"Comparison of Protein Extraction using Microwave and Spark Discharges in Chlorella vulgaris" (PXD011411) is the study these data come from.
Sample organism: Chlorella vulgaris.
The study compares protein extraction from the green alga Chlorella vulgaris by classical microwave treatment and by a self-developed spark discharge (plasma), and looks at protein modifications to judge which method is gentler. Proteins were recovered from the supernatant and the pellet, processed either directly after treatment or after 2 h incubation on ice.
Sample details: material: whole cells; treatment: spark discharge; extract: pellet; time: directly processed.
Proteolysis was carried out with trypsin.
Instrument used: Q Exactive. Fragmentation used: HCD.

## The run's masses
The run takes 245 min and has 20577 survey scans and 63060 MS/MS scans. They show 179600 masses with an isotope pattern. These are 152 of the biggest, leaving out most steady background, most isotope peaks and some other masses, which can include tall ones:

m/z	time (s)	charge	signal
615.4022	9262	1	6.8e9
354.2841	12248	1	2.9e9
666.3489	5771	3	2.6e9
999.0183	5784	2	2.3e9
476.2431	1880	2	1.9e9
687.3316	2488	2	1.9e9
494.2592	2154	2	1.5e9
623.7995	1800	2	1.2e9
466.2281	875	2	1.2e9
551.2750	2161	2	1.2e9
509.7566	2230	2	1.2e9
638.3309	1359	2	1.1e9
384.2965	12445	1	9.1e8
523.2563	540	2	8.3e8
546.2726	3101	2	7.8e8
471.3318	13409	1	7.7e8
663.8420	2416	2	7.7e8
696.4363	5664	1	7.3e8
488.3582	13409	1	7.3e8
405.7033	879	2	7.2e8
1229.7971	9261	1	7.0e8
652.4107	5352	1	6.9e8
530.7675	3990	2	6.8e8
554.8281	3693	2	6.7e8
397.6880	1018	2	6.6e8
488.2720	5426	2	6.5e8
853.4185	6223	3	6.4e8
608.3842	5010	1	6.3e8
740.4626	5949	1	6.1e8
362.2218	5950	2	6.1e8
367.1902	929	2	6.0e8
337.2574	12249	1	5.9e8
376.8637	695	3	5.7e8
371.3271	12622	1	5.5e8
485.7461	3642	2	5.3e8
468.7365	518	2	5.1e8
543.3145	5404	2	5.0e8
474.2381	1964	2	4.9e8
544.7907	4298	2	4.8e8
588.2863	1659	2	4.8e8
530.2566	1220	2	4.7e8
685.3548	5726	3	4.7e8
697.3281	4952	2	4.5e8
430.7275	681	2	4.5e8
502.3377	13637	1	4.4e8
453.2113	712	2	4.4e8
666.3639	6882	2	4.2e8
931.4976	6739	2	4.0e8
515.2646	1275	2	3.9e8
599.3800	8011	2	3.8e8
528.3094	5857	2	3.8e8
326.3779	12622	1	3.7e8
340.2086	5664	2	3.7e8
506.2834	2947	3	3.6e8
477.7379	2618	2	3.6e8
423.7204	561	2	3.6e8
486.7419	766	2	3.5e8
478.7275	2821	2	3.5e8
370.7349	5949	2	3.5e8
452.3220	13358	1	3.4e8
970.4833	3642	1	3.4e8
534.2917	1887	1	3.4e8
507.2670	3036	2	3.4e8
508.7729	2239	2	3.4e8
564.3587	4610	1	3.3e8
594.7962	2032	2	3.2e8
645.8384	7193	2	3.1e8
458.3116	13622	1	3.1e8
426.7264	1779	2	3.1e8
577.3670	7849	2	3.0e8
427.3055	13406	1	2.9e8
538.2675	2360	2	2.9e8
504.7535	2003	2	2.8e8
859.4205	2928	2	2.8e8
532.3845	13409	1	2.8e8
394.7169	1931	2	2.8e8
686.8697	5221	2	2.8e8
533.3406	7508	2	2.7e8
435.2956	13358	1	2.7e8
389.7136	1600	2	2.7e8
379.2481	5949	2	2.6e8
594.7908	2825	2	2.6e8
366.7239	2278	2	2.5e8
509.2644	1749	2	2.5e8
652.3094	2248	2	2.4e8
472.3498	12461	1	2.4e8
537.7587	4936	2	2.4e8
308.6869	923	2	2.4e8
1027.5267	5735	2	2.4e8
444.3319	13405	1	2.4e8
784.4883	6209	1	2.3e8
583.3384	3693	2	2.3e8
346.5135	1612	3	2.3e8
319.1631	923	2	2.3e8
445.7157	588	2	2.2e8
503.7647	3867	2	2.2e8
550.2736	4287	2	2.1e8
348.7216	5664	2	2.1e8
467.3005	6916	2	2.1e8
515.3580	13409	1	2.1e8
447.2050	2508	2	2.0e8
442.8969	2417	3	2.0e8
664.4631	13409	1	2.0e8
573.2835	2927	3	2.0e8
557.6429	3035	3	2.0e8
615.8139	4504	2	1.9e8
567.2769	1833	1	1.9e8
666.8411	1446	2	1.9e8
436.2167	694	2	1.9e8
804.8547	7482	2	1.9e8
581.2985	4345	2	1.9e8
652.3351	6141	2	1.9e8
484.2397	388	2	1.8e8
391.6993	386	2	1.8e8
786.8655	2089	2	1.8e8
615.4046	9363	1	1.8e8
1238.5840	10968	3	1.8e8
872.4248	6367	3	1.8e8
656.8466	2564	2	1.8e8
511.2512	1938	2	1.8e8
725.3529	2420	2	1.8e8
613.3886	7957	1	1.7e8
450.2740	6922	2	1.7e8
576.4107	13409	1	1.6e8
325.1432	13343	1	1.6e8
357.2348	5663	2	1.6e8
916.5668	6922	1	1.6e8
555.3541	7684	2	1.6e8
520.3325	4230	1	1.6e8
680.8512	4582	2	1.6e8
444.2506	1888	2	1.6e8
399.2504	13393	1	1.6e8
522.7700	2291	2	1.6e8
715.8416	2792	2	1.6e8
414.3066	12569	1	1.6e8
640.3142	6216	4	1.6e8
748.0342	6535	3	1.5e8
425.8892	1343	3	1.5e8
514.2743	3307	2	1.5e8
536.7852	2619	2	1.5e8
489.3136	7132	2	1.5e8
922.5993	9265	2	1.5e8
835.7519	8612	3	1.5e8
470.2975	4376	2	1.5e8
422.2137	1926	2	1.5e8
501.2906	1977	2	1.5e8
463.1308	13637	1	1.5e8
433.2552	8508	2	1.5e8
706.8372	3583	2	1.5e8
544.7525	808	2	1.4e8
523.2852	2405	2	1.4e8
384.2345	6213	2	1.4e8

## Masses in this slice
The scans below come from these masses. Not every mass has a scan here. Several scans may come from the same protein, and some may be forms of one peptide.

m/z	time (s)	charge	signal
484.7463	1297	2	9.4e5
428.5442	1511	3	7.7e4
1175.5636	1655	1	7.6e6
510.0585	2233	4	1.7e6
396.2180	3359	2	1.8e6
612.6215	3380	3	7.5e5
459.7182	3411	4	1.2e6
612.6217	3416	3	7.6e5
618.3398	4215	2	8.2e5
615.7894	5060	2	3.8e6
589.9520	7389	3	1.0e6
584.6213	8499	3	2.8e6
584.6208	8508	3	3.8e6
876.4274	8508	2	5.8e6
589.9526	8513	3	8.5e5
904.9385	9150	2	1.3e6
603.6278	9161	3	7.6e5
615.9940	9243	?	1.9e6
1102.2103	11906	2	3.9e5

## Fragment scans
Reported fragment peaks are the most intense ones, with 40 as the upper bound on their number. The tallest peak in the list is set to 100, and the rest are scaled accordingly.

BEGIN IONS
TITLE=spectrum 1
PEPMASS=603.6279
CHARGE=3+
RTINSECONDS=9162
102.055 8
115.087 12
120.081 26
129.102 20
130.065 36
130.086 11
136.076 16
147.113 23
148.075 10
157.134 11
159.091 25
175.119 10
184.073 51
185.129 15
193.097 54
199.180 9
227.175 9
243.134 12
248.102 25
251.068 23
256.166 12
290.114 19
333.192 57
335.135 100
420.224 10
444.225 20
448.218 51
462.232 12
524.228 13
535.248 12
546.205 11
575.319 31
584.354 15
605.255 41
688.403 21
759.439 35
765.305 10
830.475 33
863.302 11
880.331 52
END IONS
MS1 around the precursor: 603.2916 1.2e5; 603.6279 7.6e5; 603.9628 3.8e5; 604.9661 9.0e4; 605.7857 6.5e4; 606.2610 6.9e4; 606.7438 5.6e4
Candidates:
#1 (+57.02)-YNISDDDVAALLEWK: moderate, 75%
Protein: Uncharacterized protein (D9Q98_007845, A0A9D4THN7), if the peptide is right
Assignments:
102.055 → immonium E
129.102 → y1-H2O
130.086 → y1-NH3
136.076 → immonium Y
147.113 → y1
157.134 → int AL-CO
159.091 → immonium W
185.129 → int AL
193.097 → a1
199.180 → int LL-CO
227.175 → int LL
243.134 → int LE
256.166 → int AAL
333.192 → y2
335.135 → b2
420.224 → a3
444.225 → y3-H2O
448.218 → b3
462.232 → y3
535.248 → b4
575.319 → y4
688.403 → y5
759.439 → y6
765.305 → b6
830.475 → y7
863.302 → b7-NH3
880.331 → b7

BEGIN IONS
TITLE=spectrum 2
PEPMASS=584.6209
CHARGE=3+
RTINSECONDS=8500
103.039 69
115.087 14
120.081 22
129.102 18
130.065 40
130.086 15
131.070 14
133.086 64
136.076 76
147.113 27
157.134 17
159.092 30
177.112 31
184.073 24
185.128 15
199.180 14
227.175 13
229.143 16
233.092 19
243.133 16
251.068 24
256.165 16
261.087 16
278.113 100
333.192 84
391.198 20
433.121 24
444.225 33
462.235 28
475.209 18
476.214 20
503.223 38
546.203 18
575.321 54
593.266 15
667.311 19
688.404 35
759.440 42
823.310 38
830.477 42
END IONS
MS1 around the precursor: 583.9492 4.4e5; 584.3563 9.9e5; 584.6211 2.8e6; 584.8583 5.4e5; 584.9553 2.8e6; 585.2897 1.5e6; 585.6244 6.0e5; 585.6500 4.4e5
Candidates:
#1 YNISDDDVAALLEWK: very strong, 99%
Protein: Uncharacterized protein (D9Q98_007845, A0A9D4THN7)
Assignments:
129.102 → y1-H2O
130.086 → y1-NH3
136.076 → immonium Y
147.113 → y1
157.134 → int AL-CO
159.092 → immonium W
185.128 → int AL
199.180 → int LL-CO
227.175 → int LL
243.133 → int LE
256.165 → int AAL
261.087 → b2-NH3
278.113 → b2
333.192 → y2
391.198 → b3
433.121 → int SDDD
444.225 → y3-H2O
462.235 → y3
575.321 → y4
688.404 → y5
759.440 → y6
823.310 → b7
830.477 → y7

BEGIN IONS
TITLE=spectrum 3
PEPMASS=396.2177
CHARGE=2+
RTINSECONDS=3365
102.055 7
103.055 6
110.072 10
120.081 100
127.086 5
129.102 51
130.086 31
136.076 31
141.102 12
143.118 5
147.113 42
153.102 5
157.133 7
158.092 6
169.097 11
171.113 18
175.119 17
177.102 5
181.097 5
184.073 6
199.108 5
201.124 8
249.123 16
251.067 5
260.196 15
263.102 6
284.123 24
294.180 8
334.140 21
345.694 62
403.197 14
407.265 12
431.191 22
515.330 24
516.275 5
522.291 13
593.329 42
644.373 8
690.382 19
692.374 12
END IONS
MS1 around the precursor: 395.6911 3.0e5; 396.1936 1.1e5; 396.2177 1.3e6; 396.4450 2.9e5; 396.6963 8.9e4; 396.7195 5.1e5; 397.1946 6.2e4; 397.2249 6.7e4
Candidates:
#1 TPADFLK: very strong, 99%
Protein: Sm domain-containing protein (D9Q98_005842, A0A9D4Z0Q7)
Assignments:
120.081 → immonium F
129.102 → y1-H2O
130.086 → y1-NH3
141.102 → int PA-CO
147.113 → y1
169.097 → int PA
171.113 → a2
181.097 → b2-H2O
199.108 → b2
260.196 → y2
263.102 → int DF
284.123 → int PAD
334.140 → int ADF
345.694 → y6(2+)
407.265 → y3
431.191 → int PADF
522.291 → y4
593.329 → y5
690.382 → y6

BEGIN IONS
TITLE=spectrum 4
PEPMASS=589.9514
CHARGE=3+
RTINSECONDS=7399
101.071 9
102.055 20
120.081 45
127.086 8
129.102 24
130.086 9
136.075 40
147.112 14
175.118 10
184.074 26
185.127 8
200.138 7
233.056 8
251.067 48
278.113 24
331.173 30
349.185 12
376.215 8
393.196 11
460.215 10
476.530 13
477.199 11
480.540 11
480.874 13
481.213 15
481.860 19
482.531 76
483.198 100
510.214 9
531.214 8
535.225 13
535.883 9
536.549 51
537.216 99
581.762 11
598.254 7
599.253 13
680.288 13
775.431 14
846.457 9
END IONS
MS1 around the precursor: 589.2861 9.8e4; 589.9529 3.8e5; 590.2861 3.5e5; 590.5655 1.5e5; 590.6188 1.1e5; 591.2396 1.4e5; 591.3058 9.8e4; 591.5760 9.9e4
Candidates:
#1 YNISDDDVAALLEW(+15.99)K: weak, 40%
Protein: Uncharacterized protein (D9Q98_007845, A0A9D4THN7), if the peptide is right
Assignments:
102.055 → immonium E
129.102 → y1-H2O
130.086 → y1-NH3
136.075 → immonium Y
147.112 → y1
278.113 → b2
331.173 → y2-H2O
349.185 → y2
460.215 → b4-H2O
775.431 → y6
846.457 → y7

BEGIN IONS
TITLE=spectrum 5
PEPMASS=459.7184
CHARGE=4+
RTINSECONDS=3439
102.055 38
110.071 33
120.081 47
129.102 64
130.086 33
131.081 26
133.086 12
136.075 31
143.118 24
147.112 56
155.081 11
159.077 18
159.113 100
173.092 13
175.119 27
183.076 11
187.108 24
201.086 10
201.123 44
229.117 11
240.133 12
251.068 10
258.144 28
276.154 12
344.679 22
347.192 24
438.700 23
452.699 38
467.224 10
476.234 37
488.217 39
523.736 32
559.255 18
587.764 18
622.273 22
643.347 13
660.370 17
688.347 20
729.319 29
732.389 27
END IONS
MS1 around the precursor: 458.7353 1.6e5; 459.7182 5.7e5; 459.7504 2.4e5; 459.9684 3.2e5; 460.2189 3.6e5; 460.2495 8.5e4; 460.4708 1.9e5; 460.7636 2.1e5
Candidates:
#1 SAEQHDVHAAAGSVEAEK: very strong, 99%
Protein: Uncharacterized protein (D9Q98_007845, A0A9D4THN7)
Assignments:
102.055 → immonium E
110.071 → immonium H
129.102 → y1-H2O
130.086 → y1-NH3
131.081 → a2
147.112 → y1
159.077 → b2
159.113 → int SV-CO
173.092 → int AE-CO
183.076 → int AE-H2O
187.108 → int SV
201.086 → int AE
201.123 → int VE-CO
229.117 → int VE
258.144 → y2-H2O
276.154 → y2
347.192 → y3
452.699 → b8(2+)
476.234 → y4
488.217 → b9(2+)
523.736 → b10(2+)
559.255 → b11(2+)
587.764 → b12(2+)
622.273 → b13-H2O(2+)

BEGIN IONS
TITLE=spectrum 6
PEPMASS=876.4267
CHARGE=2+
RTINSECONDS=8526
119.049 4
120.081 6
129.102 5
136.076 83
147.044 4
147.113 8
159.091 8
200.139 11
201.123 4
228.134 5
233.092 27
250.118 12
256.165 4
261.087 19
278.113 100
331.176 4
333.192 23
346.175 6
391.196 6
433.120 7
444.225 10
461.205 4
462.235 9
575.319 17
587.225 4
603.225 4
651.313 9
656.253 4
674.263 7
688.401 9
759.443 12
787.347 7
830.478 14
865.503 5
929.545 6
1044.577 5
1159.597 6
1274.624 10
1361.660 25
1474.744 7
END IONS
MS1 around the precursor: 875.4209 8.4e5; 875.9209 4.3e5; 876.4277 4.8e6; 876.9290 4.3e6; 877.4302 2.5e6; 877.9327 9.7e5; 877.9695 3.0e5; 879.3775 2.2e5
Same neutral mass as scan 2, in a different charge state and at about the same time. Shared peaks include scan 2's b3, y1, y2, y3, y4, y5, y6 and y7.
Candidates:
#1 YNISDDDVAALLEWK: very strong, 99%
Protein: Uncharacterized protein (D9Q98_007845, A0A9D4THN7)
Assignments:
129.102 → y1-H2O
136.076 → immonium Y
147.113 → y1
159.091 → immonium W
200.139 → int NI-CO
201.123 → int IS
228.134 → int NI
250.118 → a2
256.165 → int AAL
261.087 → b2-NH3
278.113 → b2
333.192 → y2
391.196 → b3
433.120 → int SDDD
444.225 → y3-H2O
461.205 → b4-NH3
462.235 → y3
575.319 → y4
688.401 → y5
759.443 → y6
830.478 → y7
929.545 → y8
1044.577 → y9
1159.597 → y10
1274.624 → y11
1361.660 → y12
1474.744 → y13

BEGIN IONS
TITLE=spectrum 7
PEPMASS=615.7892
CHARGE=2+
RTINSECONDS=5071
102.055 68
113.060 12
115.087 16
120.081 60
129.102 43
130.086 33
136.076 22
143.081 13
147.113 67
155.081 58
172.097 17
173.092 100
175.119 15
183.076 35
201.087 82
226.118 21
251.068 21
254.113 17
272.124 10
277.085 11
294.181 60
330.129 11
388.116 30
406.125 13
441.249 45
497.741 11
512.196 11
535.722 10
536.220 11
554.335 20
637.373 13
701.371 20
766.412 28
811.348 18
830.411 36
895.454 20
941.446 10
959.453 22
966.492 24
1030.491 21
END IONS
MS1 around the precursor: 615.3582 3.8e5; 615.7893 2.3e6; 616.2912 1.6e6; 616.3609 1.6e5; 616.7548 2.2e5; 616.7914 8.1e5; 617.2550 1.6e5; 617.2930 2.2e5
Candidates:
#1 EAAEEM(+15.99)LFFK: very strong, 99%
Protein: Uncharacterized protein (D9Q98_007845, A0A9D4THN7)
Assignments:
102.055 → a1
115.087 → int AA-CO
120.081 → immonium F
129.102 → y1-H2O
130.086 → y1-NH3
143.081 → int AA
147.113 → y1
173.092 → a2
183.076 → b2-H2O
201.087 → b2
254.113 → b3-H2O
272.124 → b3
277.085 → int EM(+15.99)
294.181 → y2
330.129 → int AEE
388.116 → int EEM(+15.99)-H2O
406.125 → int EEM(+15.99)
441.249 → y3
512.196 → b5-H2O
554.335 → y4
637.373 → y5-CH4SO
701.371 → y5
766.412 → y6-CH4SO
830.411 → y6
895.454 → y7-CH4SO
941.446 → y7-H2O
959.453 → y7
966.492 → y8-CH4SO
1030.491 → y8

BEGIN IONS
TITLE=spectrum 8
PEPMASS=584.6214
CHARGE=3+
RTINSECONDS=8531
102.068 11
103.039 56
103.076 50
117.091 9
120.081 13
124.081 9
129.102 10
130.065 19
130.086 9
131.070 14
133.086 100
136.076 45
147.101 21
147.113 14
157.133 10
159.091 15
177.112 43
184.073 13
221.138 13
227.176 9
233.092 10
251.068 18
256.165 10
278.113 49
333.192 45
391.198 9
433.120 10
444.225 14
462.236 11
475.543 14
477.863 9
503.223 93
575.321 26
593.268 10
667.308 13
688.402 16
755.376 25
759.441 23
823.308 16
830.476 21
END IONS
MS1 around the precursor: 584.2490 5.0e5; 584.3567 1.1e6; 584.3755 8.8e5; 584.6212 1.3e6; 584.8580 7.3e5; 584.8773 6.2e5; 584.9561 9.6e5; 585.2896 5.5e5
The same precursor as scan 2. Shared peaks include scan 2's b7, y1, y2, y3, y4, y5, y6 and y7.
Candidates:
#1 YNISDDDVAALLEWK: very strong, 99%
Protein: Uncharacterized protein (D9Q98_007845, A0A9D4THN7)
Assignments:
129.102 → y1-H2O
130.086 → y1-NH3
136.076 → immonium Y
147.113 → y1
159.091 → immonium W
256.165 → int AAL
278.113 → b2
333.192 → y2
391.198 → b3
433.120 → int SDDD
444.225 → y3-H2O
462.236 → y3
575.321 → y4
688.402 → y5
759.441 → y6
823.308 → b7
830.476 → y7

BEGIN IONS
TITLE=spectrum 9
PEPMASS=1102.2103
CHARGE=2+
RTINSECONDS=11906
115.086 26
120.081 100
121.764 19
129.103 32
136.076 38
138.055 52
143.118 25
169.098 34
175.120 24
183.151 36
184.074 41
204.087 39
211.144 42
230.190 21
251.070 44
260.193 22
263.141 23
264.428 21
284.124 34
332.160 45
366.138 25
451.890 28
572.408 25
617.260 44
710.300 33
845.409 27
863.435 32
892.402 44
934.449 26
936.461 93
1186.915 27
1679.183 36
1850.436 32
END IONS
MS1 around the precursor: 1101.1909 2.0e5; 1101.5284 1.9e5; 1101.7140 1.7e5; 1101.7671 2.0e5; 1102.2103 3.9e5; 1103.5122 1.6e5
Candidates: no reliable match

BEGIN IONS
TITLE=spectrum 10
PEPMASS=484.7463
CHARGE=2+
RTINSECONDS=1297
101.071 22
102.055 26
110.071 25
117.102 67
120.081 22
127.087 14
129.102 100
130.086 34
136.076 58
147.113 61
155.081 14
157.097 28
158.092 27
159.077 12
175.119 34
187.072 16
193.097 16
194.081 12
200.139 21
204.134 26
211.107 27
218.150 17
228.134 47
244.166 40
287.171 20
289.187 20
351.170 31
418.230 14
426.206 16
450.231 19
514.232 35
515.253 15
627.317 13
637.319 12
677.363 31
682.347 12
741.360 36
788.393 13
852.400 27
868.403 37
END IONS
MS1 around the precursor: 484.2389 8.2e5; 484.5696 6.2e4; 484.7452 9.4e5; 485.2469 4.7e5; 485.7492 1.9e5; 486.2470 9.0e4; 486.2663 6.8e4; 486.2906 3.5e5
Candidates:
#1 VQNLYM(+15.99)GK: very strong, 99%
Protein: Uncharacterized protein (D9Q98_000644, A0A9D4TYR7)
Assignments:
101.071 → immonium Q
129.102 → y1-H2O
130.086 → y1-NH3
136.076 → immonium Y
147.113 → y1
200.139 → a2
204.134 → y2
211.107 → b2-NH3
228.134 → b2
287.171 → y3-CH4SO
351.170 → y3
450.231 → y4-CH4SO
514.232 → y4
627.317 → y5
677.363 → y6-CH4SO
741.360 → y6
852.400 → y7-NH3

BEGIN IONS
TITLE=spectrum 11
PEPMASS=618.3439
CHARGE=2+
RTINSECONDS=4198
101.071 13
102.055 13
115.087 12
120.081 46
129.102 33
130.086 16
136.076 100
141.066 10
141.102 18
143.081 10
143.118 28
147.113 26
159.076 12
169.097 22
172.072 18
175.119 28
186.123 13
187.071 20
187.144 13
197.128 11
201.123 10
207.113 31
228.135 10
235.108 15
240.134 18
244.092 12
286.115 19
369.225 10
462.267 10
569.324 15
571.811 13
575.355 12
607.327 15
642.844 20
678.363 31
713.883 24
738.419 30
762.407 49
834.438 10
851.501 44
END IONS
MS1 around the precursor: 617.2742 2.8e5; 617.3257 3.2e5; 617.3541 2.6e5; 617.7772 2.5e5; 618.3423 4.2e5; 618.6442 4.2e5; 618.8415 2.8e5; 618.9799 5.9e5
Candidates:
#1 GNNVLYISTVR: strong, 90%
Protein: Sm domain-containing protein (D9Q98_005842, A0A9D4Z0Q7)
Assignments:
136.076 → immonium Y
172.072 → b2
175.119 → y1
286.115 → b3
462.267 → y4
575.355 → y5
738.419 → y6
851.501 → y7

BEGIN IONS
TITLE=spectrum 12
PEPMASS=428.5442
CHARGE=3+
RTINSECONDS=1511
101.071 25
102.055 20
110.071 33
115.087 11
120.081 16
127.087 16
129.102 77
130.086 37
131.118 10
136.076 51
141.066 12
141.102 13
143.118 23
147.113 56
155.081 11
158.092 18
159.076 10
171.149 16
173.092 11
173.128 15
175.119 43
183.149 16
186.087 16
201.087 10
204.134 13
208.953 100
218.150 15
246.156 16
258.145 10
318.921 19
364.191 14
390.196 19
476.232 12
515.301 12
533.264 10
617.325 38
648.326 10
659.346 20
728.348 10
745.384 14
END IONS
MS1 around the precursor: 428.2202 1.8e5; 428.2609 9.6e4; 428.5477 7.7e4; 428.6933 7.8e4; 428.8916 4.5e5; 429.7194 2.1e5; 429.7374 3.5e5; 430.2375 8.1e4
Candidates:
#1 DVHAAAGSVEAEK: weak, 60%
Protein: Uncharacterized protein (D9Q98_007845, A0A9D4THN7), if the peptide is right
Assignments:
102.055 → immonium E
110.071 → immonium H
129.102 → y1-H2O
130.086 → y1-NH3
147.113 → y1
258.145 → y2-H2O
476.232 → y4

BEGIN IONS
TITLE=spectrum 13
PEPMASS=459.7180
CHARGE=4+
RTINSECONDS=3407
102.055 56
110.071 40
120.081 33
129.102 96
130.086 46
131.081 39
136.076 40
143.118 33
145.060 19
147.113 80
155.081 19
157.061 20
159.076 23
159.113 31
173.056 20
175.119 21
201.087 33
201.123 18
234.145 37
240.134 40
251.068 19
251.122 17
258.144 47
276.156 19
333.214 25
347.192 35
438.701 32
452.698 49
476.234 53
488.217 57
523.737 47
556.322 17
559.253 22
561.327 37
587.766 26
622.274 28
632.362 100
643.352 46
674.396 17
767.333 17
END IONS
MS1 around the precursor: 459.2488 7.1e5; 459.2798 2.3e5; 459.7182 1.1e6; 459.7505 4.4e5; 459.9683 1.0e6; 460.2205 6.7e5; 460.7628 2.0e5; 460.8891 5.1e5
The same precursor as scan 5. Shared peaks include scan 5's b9(2+), b10(2+), b11(2+), b12(2+), y1, y2, y3 and y4.
Candidates:
#1 SAEQHDVHAAAGSVEAEK: very strong, 99%
Protein: Uncharacterized protein (D9Q98_007845, A0A9D4THN7)
Assignments:
102.055 → immonium E
110.071 → immonium H
129.102 → y1-H2O
130.086 → y1-NH3
131.081 → a2
145.060 → int GS
147.113 → y1
159.076 → b2
201.087 → int AE
258.144 → y2-H2O
276.156 → y2
347.192 → y3
452.698 → b8(2+)
476.234 → y4
488.217 → b9(2+)
523.737 → b10(2+)
559.253 → b11(2+)
587.766 → b12(2+)
622.274 → b13-H2O(2+)
767.333 → b7

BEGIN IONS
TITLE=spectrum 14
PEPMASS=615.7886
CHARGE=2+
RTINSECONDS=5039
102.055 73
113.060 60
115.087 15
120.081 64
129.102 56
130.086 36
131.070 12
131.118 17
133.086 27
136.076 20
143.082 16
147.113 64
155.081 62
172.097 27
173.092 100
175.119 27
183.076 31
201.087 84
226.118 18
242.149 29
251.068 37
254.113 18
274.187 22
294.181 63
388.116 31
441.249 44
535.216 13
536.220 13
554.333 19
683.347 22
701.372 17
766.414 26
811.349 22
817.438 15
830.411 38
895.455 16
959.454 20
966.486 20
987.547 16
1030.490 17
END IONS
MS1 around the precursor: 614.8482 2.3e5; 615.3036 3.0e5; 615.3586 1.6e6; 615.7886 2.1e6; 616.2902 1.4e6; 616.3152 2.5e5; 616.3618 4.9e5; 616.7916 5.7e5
Same precursor as scan 7. The peaks in common include scan 7's y1, y2, y3, y4, y5, y6, y7 and y8.
Candidates:
#1 EAAEEM(+15.99)LFFK: very strong, 99%
Protein: Uncharacterized protein (D9Q98_007845, A0A9D4THN7)
Assignments:
102.055 → a1
115.087 → int AA-CO
120.081 → immonium F
129.102 → y1-H2O
130.086 → y1-NH3
143.082 → int AA
147.113 → y1
173.092 → a2
183.076 → b2-H2O
201.087 → b2
254.113 → b3-H2O
294.181 → y2
441.249 → y3
554.333 → y4
701.372 → y5
766.414 → y6-CH4SO
830.411 → y6
895.455 → y7-CH4SO
959.454 → y7
966.486 → y8-CH4SO
1030.490 → y8

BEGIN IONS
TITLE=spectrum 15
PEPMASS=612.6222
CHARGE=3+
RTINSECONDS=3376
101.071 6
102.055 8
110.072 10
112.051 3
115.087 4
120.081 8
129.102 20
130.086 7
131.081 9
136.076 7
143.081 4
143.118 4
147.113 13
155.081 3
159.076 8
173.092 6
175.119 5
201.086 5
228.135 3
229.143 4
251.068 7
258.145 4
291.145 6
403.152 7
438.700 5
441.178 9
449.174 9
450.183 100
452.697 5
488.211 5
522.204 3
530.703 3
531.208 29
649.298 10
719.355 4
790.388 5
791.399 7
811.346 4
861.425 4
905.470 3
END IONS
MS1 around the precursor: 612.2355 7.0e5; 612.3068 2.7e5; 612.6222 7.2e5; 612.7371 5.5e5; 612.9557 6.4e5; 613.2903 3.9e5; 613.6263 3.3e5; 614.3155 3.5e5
The same neutral mass as scan 5, in a different charge state. Shared peaks include scan 5's b2, b8(2+), b9(2+) and y1.
Candidates:
#1 SAEQHDVHAAAGSVEAEK: strong, 90%
Protein: Uncharacterized protein (D9Q98_007845, A0A9D4THN7)
Assignments:
101.071 → immonium Q
102.055 → immonium E
110.072 → immonium H
129.102 → y1-H2O
130.086 → y1-NH3
131.081 → a2
147.113 → y1
159.076 → b2
258.145 → y2-H2O
452.697 → b8(2+)
488.211 → b9(2+)
719.355 → y7
790.388 → y8
861.425 → y9

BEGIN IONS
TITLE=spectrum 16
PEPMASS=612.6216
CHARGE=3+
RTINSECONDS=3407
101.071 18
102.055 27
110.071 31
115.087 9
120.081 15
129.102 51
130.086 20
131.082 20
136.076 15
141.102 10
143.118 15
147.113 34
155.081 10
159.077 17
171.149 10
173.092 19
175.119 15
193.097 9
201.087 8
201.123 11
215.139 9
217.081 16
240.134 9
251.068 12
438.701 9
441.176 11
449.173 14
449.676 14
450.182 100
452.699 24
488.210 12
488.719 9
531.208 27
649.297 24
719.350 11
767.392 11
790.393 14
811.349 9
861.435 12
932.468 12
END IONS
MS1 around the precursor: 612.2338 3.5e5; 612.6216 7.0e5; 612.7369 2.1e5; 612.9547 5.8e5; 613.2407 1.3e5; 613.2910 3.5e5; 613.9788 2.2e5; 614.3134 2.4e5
The same neutral mass as scan 13, in a different charge state and at about the same time. Shared peaks include that scan's b2, b8(2+) and y1.
Candidates:
#1 SAEQHDVHAAAGSVEAEK: strong, 90%
Protein: Uncharacterized protein (D9Q98_007845, A0A9D4THN7)
Assignments:
101.071 → immonium Q
102.055 → immonium E
110.071 → immonium H
129.102 → y1-H2O
130.086 → y1-NH3
131.082 → a2
147.113 → y1
159.077 → b2
452.699 → b8(2+)
719.350 → y7
790.393 → y8
861.435 → y9
932.468 → y10

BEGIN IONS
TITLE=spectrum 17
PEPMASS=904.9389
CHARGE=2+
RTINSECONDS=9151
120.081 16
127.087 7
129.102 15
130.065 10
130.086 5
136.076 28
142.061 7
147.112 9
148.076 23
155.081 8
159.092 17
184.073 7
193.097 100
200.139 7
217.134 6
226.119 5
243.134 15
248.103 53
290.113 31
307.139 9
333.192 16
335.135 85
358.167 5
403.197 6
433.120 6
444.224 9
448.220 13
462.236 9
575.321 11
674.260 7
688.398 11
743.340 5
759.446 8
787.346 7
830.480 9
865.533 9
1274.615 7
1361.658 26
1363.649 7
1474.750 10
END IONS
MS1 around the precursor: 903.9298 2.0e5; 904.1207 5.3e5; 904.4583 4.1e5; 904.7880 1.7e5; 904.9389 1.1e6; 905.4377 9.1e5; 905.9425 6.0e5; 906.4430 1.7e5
Against scan 8, this peptide measures about 57.02 Da heavier. Recurring here: that scan's y1, y2, y3, y4, y5, y6 and y7. Moved by the same mass: that scan's b2 to 335.135, b3 to 448.220.
Candidates:
#1 (+57.02)-YNISDDDVAALLEWK: moderate, 70%
Protein: Uncharacterized protein (D9Q98_007845, A0A9D4THN7), if the peptide is right
Assignments:
129.102 → y1-H2O
130.086 → y1-NH3
136.076 → immonium Y
147.112 → y1
159.092 → immonium W
193.097 → a1
243.134 → int LE
307.139 → a2
333.192 → y2
335.135 → b2
433.120 → int SDDD
444.224 → y3-H2O
448.220 → b3
462.236 → y3
575.321 → y4
688.398 → y5
759.446 → y6
830.480 → y7
1274.615 → y11
1361.658 → y12
1474.750 → y13

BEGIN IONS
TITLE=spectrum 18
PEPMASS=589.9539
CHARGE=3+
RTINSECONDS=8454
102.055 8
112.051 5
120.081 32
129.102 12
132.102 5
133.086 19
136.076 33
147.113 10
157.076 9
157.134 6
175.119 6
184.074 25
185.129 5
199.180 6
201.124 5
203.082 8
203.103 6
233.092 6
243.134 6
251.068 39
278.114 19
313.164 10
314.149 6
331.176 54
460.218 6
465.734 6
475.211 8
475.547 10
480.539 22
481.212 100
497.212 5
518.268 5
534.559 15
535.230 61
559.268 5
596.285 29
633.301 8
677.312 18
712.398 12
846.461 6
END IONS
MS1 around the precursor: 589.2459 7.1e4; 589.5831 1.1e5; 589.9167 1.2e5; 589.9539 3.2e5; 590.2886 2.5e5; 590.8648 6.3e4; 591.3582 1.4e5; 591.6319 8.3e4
Candidates:
#1 YNISDDDVAALLEW(+15.99)K: weak, 40%
Protein: Uncharacterized protein (D9Q98_007845, A0A9D4THN7), if the peptide is right
Assignments:
102.055 → immonium E
129.102 → y1-H2O
136.076 → immonium Y
147.113 → y1
278.114 → b2
331.176 → y2-H2O
460.218 → b4-H2O
846.461 → y7

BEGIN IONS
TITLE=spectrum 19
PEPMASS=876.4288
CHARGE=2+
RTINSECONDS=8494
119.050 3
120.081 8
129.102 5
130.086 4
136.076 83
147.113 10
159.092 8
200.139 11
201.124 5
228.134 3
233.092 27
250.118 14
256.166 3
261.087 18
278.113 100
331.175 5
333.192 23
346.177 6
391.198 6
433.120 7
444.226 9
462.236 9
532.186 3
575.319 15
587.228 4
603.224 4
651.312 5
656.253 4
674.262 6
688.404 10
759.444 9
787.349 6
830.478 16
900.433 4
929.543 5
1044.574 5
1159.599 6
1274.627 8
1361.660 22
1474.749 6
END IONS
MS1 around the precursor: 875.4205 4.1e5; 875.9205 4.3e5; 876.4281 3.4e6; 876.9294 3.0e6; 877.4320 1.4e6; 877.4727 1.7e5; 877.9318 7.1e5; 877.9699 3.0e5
Same neutral mass as scan 8, at another charge. The peaks in common include scan 8's b3, y1, y2, y3, y4, y5, y6 and y7.
Candidates:
#1 YNISDDDVAALLEWK: very strong, 99%
Protein: Uncharacterized protein (D9Q98_007845, A0A9D4THN7)
Assignments:
129.102 → y1-H2O
130.086 → y1-NH3
136.076 → immonium Y
147.113 → y1
159.092 → immonium W
200.139 → int NI-CO
201.124 → int IS
228.134 → int NI
250.118 → a2
256.166 → int AAL
261.087 → b2-NH3
278.113 → b2
333.192 → y2
391.198 → b3
433.120 → int SDDD
444.226 → y3-H2O
462.236 → y3
575.319 → y4
688.404 → y5
759.444 → y6
830.478 → y7
929.543 → y8
1044.574 → y9
1159.599 → y10
1274.627 → y11
1361.660 → y12
1474.749 → y13

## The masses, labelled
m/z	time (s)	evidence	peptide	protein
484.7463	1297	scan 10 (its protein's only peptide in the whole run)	VQNLYM(+15.99)GK	Uncharacterized protein (A0A9D4TYR7) (rests on one peptide)
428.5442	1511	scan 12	DVHAAAGSVEAEK (uncertain)	Uncharacterized protein (A0A9D4THN7), if the peptide is right
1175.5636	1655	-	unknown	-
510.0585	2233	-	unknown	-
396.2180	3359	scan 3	TPADFLK	Sm domain-containing protein (A0A9D4Z0Q7)
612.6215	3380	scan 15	SAEQHDVHAAAGSVEAEK	Uncharacterized protein (A0A9D4THN7)
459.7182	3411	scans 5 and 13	SAEQHDVHAAAGSVEAEK	Uncharacterized protein (A0A9D4THN7)
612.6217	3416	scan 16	SAEQHDVHAAAGSVEAEK	Uncharacterized protein (A0A9D4THN7)
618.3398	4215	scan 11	GNNVLYISTVR	Sm domain-containing protein (A0A9D4Z0Q7)
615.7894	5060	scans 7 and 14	EAAEEM(+15.99)LFFK	Uncharacterized protein (A0A9D4THN7)
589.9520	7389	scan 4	YNISDDDVAALLEW(+15.99)K (only a guess)	Uncharacterized protein (A0A9D4THN7), if the peptide is right
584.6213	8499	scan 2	YNISDDDVAALLEWK	Uncharacterized protein (A0A9D4THN7)
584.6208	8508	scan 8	YNISDDDVAALLEWK	Uncharacterized protein (A0A9D4THN7)
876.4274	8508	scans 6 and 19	YNISDDDVAALLEWK	Uncharacterized protein (A0A9D4THN7)
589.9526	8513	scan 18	YNISDDDVAALLEW(+15.99)K (only a guess)	Uncharacterized protein (A0A9D4THN7), if the peptide is right
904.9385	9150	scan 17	(+57.02)-YNISDDDVAALLEWK (uncertain)	Uncharacterized protein (A0A9D4THN7), if the peptide is right
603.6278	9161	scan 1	(+57.02)-YNISDDDVAALLEWK (uncertain)	Uncharacterized protein (A0A9D4THN7), if the peptide is right
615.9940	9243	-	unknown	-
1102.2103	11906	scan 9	unknown	-

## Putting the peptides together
- Scans 2, 5, 6, 7, 8, 13, 14, 15, 16 and 19: 3 peptides of Uncharacterized protein (D9Q98_007845, A0A9D4THN7). These scans cover residues 37-46, 63-80 and 90-104 of its 109 residues. Scans 1, 4, 12, 17 and 18 may belong here too.
- Scans 3 and 11: 2 peptides of Sm domain-containing protein (D9Q98_005842, A0A9D4Z0Q7). These scans cover residues 10-16 and 70-80 of its 82 residues.